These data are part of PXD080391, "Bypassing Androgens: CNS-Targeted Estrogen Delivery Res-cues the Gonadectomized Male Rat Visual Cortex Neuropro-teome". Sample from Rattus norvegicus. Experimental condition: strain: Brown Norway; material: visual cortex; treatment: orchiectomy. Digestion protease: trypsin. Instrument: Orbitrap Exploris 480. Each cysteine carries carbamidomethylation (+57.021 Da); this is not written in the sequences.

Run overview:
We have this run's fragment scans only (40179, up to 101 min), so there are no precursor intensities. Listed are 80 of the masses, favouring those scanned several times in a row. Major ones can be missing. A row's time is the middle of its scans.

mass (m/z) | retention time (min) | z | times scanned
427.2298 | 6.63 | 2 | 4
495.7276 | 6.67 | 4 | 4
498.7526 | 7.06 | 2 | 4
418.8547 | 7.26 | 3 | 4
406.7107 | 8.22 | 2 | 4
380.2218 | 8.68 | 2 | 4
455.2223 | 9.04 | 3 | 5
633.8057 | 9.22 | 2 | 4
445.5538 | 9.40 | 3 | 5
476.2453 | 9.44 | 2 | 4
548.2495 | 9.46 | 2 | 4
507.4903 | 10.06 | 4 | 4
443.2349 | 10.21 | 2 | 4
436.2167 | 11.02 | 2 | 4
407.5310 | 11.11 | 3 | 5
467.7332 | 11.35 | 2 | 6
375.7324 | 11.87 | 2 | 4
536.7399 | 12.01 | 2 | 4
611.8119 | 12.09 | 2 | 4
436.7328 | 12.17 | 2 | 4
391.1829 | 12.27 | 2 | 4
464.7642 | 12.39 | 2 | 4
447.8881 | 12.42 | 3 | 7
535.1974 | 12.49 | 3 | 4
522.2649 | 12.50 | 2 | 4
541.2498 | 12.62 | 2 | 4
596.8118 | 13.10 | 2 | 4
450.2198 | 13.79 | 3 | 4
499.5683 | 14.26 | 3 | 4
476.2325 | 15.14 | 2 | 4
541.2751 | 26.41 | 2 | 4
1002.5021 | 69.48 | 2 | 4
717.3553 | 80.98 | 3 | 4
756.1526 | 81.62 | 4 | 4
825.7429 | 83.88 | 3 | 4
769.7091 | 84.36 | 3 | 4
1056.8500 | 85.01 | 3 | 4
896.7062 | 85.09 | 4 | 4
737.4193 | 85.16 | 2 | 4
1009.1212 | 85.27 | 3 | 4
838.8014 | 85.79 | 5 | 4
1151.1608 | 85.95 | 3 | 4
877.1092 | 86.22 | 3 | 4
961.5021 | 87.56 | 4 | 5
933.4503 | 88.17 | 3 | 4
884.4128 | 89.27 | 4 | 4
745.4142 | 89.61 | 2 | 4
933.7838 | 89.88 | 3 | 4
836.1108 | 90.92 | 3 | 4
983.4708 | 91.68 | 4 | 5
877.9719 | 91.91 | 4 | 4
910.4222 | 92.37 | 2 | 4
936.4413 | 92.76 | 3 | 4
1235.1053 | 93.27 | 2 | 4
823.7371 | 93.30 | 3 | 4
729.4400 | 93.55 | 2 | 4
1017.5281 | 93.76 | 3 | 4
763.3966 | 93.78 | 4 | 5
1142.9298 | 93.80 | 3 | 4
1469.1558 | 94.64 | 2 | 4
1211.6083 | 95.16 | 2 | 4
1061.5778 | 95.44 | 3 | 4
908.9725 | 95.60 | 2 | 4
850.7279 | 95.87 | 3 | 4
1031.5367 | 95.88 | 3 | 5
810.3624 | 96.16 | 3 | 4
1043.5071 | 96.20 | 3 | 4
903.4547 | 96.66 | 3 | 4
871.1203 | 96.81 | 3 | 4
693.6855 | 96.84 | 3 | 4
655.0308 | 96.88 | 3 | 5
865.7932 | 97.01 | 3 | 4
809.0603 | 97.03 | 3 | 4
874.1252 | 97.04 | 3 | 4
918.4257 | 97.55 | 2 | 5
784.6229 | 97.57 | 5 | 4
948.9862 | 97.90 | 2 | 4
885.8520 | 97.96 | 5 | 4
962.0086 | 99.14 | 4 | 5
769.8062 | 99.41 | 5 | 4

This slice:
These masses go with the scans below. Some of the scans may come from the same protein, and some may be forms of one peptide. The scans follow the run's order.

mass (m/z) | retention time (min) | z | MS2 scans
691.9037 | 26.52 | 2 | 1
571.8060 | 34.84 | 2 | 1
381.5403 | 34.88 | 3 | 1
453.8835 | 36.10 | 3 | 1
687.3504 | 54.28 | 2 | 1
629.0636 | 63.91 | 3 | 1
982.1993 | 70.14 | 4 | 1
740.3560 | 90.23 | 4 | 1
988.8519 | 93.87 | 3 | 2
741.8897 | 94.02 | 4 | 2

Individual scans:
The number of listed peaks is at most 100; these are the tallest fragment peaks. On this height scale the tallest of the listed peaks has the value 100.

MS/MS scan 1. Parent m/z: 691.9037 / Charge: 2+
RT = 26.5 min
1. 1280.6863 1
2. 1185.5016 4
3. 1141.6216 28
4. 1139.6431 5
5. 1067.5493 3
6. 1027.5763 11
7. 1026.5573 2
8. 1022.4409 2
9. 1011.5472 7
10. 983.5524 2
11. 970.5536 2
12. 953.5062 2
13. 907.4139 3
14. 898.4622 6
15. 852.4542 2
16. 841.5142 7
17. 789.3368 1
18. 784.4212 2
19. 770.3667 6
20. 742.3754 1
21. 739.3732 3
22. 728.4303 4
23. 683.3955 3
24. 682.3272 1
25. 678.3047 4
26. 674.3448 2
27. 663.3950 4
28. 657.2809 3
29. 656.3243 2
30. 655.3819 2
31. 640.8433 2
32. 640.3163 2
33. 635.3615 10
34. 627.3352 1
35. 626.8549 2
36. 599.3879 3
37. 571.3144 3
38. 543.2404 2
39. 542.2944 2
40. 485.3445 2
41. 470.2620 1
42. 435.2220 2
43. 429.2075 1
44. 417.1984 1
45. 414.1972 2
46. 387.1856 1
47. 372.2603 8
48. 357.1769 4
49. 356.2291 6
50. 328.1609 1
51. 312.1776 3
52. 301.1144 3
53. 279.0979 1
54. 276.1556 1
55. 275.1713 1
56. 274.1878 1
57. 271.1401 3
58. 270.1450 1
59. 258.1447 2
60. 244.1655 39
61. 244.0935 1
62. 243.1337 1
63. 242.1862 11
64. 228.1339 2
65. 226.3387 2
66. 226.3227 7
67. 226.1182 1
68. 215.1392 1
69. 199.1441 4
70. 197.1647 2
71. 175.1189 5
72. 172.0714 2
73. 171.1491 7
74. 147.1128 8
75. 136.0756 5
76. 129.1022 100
Interpreted peaks:
mz,ion
147.1128,y1
244.1655,y2
372.2603,y3
485.3445,y4
599.3879,y5
728.4303,y6
841.5142,y7
970.5536,y8
1027.5763,y9
1141.6216,y10
571.3144,y10^2
635.3615,y11^2
242.1862,b2
356.2291,b3
542.2944,b5
655.3819,b6
784.4212,b7
898.4622,b8
1011.5472,b9
1139.6431,b10
129.1022,y1-H2O
626.8549,y11-NH3^2
983.5524,a9
683.3955,p-NH3^2
172.0714,internal NG
215.1392,internal EL-CO
228.1339,internal NI
243.1337,internal EL
244.0935,internal EN
301.1144,internal NGE
357.1769,internal LEN
414.1972,internal NGEL
429.2075,internal KNGE
470.2620,internal LENI
Rank 1: LKNGELENIKPK
P(correct): 99%

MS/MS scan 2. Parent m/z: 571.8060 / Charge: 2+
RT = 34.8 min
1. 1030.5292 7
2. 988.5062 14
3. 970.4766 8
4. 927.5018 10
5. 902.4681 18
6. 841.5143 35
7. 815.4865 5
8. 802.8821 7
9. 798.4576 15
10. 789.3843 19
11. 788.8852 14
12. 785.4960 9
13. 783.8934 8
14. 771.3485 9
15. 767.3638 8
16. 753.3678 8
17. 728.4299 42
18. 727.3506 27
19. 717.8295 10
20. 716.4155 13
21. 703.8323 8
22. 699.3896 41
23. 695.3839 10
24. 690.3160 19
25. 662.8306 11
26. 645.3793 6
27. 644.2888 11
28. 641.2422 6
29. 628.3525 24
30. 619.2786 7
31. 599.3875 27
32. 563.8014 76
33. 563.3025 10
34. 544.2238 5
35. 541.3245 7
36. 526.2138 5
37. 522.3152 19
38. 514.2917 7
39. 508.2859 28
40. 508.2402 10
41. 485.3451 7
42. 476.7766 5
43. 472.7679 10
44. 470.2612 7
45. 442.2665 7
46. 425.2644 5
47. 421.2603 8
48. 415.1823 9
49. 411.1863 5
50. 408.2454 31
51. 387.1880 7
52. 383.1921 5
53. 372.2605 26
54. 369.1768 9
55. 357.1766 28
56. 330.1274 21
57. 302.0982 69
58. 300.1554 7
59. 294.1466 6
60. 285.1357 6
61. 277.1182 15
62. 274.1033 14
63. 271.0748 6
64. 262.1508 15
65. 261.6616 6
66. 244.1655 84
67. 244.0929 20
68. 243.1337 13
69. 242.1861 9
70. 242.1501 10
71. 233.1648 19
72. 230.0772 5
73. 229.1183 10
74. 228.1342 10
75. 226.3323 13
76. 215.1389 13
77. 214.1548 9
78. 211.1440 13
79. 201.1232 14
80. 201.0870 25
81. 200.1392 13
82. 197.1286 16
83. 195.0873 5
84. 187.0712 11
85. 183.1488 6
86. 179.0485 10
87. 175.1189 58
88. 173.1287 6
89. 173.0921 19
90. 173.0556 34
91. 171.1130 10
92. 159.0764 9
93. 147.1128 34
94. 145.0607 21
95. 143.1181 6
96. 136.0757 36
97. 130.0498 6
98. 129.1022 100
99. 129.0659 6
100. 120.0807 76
Relative to scan 1, this peptide measures about 240.20 Da lighter. The peaks in common include scan 1's y1, y2, y3, y4, y5, y6 and y7. Shifted by that mass: that scan's b5 to 302.0982 (b3 here), b6 to 415.1823 (b4 here), b7 to 544.2238 (b5 here), b9 to 771.3485 (b7 here).
Interpreted peaks:
mz,ion
147.1128,y1
244.1655,y2
372.2605,y3
485.3451,y4
599.3875,y5
728.4299,y6
841.5143,y7
421.2603,y7^2
514.2917,y9^2
173.0556,b2
302.0982,b3
415.1823,b4
544.2238,b5
771.3485,b7
129.1022,y1-H2O
476.7766,y8-H2O^2
526.2138,b5-H2O
641.2422,b6-NH3
145.0607,a2
274.1033,a3
387.1880,a4
300.1554,internal GEL
357.1766,internal LEN
470.2612,internal LENI
Rank 1: N[+0.9840]GELENIKPK
P(correct): 99%

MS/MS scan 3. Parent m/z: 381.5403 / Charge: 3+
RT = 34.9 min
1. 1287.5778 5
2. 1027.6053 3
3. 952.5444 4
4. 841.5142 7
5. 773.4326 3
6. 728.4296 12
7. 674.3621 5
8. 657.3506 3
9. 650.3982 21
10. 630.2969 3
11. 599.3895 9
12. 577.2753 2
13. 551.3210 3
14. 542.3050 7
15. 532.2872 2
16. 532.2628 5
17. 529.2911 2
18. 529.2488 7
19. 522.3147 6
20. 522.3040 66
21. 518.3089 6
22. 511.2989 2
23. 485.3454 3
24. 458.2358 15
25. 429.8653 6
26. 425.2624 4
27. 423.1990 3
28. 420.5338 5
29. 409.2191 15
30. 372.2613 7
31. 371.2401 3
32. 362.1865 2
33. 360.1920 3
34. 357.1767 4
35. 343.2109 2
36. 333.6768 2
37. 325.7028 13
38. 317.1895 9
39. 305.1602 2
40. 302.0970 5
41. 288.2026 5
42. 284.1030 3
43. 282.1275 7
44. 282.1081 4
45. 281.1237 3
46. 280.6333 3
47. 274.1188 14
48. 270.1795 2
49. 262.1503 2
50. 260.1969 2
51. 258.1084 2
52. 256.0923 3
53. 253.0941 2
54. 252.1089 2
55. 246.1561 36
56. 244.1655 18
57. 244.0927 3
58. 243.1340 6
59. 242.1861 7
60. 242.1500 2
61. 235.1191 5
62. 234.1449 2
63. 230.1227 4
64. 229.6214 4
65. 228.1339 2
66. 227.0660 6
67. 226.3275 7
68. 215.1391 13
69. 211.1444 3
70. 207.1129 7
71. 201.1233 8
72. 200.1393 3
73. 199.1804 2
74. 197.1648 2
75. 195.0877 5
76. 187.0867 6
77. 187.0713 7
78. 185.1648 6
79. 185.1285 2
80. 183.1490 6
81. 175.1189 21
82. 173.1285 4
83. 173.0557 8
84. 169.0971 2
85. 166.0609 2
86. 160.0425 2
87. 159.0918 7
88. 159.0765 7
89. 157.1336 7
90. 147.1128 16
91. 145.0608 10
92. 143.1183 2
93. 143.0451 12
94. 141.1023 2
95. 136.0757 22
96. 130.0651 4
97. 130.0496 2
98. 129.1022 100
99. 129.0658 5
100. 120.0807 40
Same neutral mass as scan 2, in a different charge state and at about the same time. Recurring here: scan 2's b3, y1, y2, y3, y4, y5, y6 and y7.
Interpreted peaks:
mz,ion
147.1128,y1
244.1655,y2
372.2613,y3
485.3454,y4
599.3895,y5
728.4296,y6
841.5142,y7
173.0557,b2
302.0970,b3
129.1022,y1-H2O
952.5444,y8-H2O
145.0608,a2
Rank 1: N[+0.9840]GELENIKPK
P(correct): 90%

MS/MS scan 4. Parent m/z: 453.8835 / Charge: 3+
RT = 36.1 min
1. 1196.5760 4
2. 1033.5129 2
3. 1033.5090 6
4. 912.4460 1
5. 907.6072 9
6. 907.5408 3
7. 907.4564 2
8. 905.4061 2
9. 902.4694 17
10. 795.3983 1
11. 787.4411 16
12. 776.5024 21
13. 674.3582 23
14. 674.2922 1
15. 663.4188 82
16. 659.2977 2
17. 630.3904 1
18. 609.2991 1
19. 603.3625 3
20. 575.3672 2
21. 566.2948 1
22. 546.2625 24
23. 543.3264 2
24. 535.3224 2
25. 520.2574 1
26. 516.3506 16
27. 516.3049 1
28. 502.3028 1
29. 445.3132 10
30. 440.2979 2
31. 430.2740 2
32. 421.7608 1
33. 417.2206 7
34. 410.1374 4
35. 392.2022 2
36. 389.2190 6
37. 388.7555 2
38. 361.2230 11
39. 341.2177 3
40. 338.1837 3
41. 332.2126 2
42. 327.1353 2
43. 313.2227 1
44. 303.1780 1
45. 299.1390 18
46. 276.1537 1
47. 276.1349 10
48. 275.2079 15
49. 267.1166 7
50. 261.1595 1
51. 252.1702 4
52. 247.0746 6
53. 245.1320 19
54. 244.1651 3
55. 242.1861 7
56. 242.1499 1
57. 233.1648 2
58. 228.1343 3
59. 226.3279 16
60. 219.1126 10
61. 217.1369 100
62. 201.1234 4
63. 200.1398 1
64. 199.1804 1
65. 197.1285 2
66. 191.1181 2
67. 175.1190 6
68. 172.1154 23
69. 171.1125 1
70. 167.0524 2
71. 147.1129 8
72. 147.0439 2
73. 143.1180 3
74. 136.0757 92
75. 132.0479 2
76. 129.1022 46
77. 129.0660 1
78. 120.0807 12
Interpreted peaks:
mz,ion
175.1190,y1
303.1780,y2
417.2206,y3
546.2625,y4
674.3582,y5
787.4411,y6
902.4694,y7
1033.5090,y8
1196.5760,y9
327.1353,b2
299.1390,a2
410.1374,internal YMD
136.0757,immonium Y
Rank 1: YYMDLKENQR
P(correct): 99%

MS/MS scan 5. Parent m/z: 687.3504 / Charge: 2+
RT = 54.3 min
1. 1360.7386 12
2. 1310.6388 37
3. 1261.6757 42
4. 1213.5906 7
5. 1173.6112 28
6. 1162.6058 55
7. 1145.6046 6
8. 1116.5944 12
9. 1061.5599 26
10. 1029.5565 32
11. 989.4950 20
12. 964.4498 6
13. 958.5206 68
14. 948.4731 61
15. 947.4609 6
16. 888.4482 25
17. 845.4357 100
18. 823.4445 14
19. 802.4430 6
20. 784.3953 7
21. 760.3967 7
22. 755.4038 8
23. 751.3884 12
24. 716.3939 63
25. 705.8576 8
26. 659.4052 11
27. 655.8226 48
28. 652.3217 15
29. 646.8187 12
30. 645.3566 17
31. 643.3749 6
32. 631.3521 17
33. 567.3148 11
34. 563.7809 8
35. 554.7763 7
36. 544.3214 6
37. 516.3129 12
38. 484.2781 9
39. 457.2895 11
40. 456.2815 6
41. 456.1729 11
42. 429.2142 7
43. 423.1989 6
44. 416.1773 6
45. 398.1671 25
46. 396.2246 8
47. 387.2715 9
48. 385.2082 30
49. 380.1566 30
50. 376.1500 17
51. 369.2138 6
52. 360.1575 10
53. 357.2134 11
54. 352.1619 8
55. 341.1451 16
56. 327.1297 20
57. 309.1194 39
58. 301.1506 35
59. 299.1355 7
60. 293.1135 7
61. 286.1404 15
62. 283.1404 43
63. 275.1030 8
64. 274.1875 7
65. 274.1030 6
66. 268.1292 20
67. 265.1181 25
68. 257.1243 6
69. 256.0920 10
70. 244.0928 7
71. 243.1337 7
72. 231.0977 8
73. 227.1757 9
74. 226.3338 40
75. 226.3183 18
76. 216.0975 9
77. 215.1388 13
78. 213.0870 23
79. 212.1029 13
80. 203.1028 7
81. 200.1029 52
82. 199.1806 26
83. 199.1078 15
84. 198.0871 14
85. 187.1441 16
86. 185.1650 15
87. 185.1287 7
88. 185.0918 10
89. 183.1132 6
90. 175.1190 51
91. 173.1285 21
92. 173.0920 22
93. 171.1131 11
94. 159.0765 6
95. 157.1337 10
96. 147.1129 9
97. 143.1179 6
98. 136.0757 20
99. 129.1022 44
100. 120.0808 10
Interpreted peaks:
mz,ion
175.1190,y1
274.1875,y2
387.2715,y3
516.3129,y4
645.3566,y5
716.3939,y6
845.4357,y7
958.5206,y8
1029.5565,y9
1116.5944,y10
1173.6112,y11
416.1773,b5
327.1297,b4-H2O
398.1671,b5-H2O
173.0920,a2
198.0871,internal AGS-H2O
216.0975,internal AGS
385.2082,internal AIEA
Rank 1: EAGSAIEAEELVR
P(correct): 99%
Another precursor seems to contribute: EYTVTEPDQDSAVPSHTHVYQWR [z=4] - b2 293.1135, y4 652.3217, y5 751.3884, y6 888.4482, y7 989.4950, y9 1213.5906, y10 1310.6388

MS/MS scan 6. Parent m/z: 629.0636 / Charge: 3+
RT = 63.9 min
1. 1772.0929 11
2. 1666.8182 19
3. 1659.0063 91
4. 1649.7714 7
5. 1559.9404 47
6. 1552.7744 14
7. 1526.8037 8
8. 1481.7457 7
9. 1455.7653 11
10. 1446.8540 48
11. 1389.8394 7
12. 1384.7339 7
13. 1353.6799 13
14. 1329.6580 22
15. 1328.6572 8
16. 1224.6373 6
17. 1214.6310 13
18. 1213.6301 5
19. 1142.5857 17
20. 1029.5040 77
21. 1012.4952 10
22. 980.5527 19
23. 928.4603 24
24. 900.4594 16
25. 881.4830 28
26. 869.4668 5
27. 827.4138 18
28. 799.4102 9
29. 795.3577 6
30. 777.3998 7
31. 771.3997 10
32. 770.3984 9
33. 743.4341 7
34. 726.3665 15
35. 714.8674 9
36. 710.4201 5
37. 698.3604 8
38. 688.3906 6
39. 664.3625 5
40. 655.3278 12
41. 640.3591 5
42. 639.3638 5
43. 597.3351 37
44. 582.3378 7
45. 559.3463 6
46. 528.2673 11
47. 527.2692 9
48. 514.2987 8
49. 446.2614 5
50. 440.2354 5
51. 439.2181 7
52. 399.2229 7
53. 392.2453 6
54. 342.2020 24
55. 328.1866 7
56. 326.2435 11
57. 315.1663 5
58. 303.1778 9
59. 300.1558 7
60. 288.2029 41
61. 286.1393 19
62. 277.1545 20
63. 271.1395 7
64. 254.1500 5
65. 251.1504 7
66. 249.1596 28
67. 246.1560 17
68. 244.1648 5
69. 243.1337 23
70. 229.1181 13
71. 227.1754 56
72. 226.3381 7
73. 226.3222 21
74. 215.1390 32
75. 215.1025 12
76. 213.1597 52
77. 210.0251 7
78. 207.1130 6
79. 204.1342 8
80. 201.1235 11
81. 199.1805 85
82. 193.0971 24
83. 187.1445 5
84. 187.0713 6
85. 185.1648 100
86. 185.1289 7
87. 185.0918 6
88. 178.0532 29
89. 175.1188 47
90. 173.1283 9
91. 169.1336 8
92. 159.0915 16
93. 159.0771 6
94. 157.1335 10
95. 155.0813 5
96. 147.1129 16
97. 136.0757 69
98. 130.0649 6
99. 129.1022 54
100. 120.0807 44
Interpreted peaks:
mz,ion
175.1188,y1
288.2029,y2
582.3378,y10^2
1389.8394,y12
1446.8540,y13
1559.9404,y14
1659.0063,y15
1772.0929,y16
227.1754,b2
326.2435,b3
199.1805,a2
315.1663,internal GEK
Rank 1: IIVLGLLPRGEKPNPLR
P(correct): 99%
Another precursor seems to contribute: IVEIVDAITTTAQSHQR [z=3] - b2 213.1597, y2 303.1778, b3 342.2020, y3 440.2354, y4 527.2692, y5 655.3278, y6 726.3665, y7 827.4138, y8 928.4603, y9 1029.5040, y10 1142.5857, y11 1213.6301, y12 1328.6572

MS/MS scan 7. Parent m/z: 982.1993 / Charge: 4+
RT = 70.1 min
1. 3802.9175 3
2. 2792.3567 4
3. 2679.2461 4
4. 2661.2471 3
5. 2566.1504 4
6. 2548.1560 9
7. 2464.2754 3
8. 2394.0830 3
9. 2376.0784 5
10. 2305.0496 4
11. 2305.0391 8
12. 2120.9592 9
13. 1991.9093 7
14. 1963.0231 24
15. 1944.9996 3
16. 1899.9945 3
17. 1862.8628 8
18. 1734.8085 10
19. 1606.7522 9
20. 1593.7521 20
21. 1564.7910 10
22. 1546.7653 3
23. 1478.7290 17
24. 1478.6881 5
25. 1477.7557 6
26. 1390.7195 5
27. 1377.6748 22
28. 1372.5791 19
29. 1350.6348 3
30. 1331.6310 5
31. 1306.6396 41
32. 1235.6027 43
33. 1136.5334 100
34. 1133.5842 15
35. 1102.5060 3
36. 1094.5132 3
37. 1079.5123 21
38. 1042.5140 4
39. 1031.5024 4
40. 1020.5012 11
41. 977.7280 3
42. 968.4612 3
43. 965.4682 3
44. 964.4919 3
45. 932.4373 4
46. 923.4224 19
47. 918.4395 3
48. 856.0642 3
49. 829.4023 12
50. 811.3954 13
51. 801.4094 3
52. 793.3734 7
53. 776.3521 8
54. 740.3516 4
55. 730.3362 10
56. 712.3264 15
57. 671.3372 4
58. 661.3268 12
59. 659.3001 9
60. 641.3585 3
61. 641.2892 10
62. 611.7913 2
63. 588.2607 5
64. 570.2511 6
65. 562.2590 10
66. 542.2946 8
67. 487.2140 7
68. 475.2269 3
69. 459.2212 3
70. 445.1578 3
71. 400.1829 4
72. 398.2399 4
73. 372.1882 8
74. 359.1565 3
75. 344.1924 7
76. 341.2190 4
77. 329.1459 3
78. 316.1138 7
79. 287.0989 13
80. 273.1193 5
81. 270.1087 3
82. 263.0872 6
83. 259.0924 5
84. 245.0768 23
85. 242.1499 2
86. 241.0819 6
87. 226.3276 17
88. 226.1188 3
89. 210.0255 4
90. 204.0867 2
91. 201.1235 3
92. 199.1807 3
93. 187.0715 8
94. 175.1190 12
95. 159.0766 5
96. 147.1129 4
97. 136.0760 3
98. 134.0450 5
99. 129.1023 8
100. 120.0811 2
Interpreted peaks:
mz,ion
134.0450,y1
263.0872,y2
459.2212,b4
588.2607,b5
829.4023,b7
1094.5132,b9
611.7913,b10^2
1350.6348,b11
1478.6881,b12
1606.7522,b13
1734.8085,b14
1862.8628,b15
1991.9093,b16
2120.9592,b17
2394.0830,b20
2566.1504,b22
856.0642,b22^3
2679.2461,b23
2792.3567,b24
245.0768,y2-H2O
570.2511,b5-H2O
811.3954,b7-H2O
475.2269,b8-NH3^2
923.4224,b15-NH3^2
1102.5060,b18-H2O^2
2305.0391,b19-H2O
2376.0784,b20-H2O
2548.1560,b22-H2O
2661.2471,b23-H2O
1331.6310,b23-NH3^2
801.4094,a7
316.1138,internal GEE
445.1578,internal GEEE
Rank 1: RAACEQLHQQQQQQQEETTAATLLLQGEEEGEED
P(correct): 99%
Another precursor seems to contribute: GTGGVDTAAVGGVFDVSNADR [z=2] - b2 159.0766, y1 175.1190, b4 273.1193, b5 372.1882, b6 487.2140, y5 562.2590, b8 659.3001, y6 661.3268, b9 730.3362, y7 776.3521, b13 1042.5140, y10 1079.5123, y11 1136.5334, y12 1235.6027, y13 1306.6396, y14 1377.6748, y15 1478.7290, y16 1593.7521

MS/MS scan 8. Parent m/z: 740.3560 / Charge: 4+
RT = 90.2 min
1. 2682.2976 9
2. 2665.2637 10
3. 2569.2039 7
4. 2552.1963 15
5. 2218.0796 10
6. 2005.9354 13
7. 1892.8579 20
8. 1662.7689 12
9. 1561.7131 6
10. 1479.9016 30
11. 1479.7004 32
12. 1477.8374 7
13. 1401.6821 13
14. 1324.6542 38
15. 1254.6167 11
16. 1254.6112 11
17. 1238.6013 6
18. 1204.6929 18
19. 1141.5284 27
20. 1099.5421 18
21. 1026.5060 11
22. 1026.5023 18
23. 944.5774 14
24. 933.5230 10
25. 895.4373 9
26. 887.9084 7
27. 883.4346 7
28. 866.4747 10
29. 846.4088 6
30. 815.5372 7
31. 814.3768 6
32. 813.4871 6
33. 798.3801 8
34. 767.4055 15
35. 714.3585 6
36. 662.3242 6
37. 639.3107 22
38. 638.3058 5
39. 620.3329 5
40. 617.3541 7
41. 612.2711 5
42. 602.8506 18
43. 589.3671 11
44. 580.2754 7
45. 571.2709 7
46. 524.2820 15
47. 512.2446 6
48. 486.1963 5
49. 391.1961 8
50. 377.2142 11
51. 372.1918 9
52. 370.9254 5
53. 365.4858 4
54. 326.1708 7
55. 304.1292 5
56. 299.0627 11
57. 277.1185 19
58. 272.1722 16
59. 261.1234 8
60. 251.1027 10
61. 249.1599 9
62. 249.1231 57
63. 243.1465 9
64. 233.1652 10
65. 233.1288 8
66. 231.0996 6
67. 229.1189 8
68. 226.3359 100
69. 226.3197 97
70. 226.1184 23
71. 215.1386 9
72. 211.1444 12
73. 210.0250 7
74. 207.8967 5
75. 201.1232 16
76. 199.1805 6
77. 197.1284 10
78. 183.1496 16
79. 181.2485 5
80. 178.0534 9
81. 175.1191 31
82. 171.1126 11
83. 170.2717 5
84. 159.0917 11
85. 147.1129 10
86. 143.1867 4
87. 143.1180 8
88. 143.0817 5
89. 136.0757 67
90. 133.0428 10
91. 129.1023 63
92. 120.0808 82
Interpreted peaks:
mz,ion
175.1191,y1
377.2142,y3
524.2820,y4
639.3107,y5
767.4055,y6
866.4747,y7
1026.5023,y8
1141.5284,y9
571.2709,y9^2
1254.6167,y10
1401.6821,y11
1561.7131,y12
1662.7689,y13
1892.8579,y15
2005.9354,y16
2569.2039,y21
2682.2976,y22
277.1185,b2
2552.1963,y21-NH3
372.1918,b3-H2O
249.1231,a2
1479.7004,p^2
391.1961,internal KDF
120.0808,immonium F
133.0428,immonium C(cam)
136.0757,immonium Y
Rank 1: EFLGTYNKLTETCFLDCVKDFTTR
P(correct): 99%

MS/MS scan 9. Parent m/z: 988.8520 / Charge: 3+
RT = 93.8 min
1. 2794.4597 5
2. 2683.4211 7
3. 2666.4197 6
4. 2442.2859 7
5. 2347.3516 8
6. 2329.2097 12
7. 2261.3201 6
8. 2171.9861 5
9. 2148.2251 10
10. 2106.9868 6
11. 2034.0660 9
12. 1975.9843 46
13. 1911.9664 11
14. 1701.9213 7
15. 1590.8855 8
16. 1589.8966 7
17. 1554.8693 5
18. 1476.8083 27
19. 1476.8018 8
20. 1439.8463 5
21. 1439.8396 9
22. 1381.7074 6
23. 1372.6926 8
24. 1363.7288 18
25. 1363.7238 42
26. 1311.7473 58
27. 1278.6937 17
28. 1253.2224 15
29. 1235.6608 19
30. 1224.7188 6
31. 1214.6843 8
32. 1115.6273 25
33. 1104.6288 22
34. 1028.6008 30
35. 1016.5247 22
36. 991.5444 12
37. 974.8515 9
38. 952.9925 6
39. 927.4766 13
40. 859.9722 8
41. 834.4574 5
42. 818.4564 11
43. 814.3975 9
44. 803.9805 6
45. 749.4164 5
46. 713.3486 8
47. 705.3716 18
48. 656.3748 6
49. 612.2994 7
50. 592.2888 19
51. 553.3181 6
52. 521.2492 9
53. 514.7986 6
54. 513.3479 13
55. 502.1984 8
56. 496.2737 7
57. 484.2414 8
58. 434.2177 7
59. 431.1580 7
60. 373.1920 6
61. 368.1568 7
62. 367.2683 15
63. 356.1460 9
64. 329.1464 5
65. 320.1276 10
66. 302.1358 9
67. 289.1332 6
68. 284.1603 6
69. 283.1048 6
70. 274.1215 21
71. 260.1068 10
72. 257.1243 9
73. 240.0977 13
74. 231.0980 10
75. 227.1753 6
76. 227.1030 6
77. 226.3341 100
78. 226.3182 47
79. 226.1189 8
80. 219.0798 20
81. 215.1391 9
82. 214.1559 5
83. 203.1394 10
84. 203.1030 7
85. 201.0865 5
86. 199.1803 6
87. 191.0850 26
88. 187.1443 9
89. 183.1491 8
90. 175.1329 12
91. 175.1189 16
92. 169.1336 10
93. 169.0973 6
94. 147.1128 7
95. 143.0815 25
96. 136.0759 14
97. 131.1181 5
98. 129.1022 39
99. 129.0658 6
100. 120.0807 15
Interpreted peaks:
mz,ion
203.1394,y2
1016.5247,y9
274.1215,b2
749.4164,b6
991.5444,b8
496.2737,b8^2
1104.6288,b9
1235.6608,b10
1363.7238,b11
1476.8083,b12
1589.8966,b13
859.9722,b14^2
1381.7074,b23^2
1701.9213,b14-NH3
1372.6926,b23-H2O^2
Rank 1: ICKPLHELIMQLLEETPEEKQTTIA
P(correct): 90%

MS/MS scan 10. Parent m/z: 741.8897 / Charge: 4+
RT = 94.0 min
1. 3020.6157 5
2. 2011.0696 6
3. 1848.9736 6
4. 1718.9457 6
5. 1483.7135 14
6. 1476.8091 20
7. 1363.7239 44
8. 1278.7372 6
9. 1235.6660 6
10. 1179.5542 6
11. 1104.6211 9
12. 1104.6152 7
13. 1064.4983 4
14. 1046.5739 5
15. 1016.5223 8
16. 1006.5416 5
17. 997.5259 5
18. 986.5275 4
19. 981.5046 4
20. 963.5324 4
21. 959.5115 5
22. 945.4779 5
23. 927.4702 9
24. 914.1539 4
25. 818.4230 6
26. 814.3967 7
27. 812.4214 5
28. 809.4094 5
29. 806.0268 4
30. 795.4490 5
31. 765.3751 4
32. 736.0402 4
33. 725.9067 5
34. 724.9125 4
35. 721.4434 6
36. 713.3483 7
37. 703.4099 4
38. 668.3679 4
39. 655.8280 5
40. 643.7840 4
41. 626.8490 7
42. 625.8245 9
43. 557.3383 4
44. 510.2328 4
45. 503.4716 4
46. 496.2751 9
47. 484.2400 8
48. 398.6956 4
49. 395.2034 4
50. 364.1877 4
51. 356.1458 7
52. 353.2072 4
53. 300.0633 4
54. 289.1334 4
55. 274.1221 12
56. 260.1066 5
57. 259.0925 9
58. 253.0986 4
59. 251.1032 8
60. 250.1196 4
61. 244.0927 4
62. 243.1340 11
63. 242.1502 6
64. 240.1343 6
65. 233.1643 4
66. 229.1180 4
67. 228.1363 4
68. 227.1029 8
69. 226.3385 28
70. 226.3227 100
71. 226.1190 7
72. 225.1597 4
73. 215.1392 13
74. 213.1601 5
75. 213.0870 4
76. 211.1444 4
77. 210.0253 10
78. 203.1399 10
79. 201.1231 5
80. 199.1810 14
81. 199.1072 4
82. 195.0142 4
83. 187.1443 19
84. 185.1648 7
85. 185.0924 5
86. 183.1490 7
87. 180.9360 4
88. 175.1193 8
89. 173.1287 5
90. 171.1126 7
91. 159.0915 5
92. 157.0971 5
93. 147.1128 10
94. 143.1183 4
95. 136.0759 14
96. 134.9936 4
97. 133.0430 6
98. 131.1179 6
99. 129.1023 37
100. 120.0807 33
Same neutral mass as scan 9, at another charge and at about the same time. Recurring here: scan 9's b2, b8^2, b9, b10, b11, b12, y2 and y9.
Interpreted peaks:
mz,ion
203.1399,y2
1016.5223,y9
274.1221,b2
496.2751,b8^2
1104.6211,b9
1235.6660,b10
1363.7239,b11
1476.8091,b12
795.4490,b13^2
1718.9457,b14
133.0430,immonium C(cam)
Rank 1: ICKPLHELIMQLLEETPEEKQTTIA
P(correct): 90%

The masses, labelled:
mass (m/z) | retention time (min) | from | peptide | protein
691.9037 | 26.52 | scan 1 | LKNGELENIKPK | Pafah1b2
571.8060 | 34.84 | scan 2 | N[+0.9840]GELENIKPK | Pafah1b2
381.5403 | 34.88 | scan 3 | N[+0.9840]GELENIKPK | Pafah1b2
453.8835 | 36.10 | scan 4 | YYMDLKENQR | Pura
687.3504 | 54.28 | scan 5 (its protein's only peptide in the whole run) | EAGSAIEAEELVR | Cspg5 (rests on one peptide)
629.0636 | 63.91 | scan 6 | IIVLGLLPRGEKPNPLR | Pafah1b2
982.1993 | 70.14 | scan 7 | RAACEQLHQQQQQQQEETTAATLLLQGEEEGEED | Pura
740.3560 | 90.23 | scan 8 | EFLGTYNKLTETCFLDCVKDFTTR | Timm9
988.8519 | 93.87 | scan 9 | ICKPLHELIMQLLEETPEEKQTTIA | Pafah1b2
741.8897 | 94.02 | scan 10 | ICKPLHELIMQLLEETPEEKQTTIA | Pafah1b2

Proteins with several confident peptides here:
- Scans 1, 2, 3, 6, 9 and 10: 4 peptides of Platelet-activating factor acetylhydrolase IB subunit alpha2 (Pafah1b2, O35264). These scans cover residues 85-96, 134-150 and 205-229 of its 229 residues.
- Scans 4 and 7: 2 peptides of Purine rich element binding protein A (Pura, A0A8I5YBE8). These scans cover residues 154-163 and 288-321 of its 321 residues.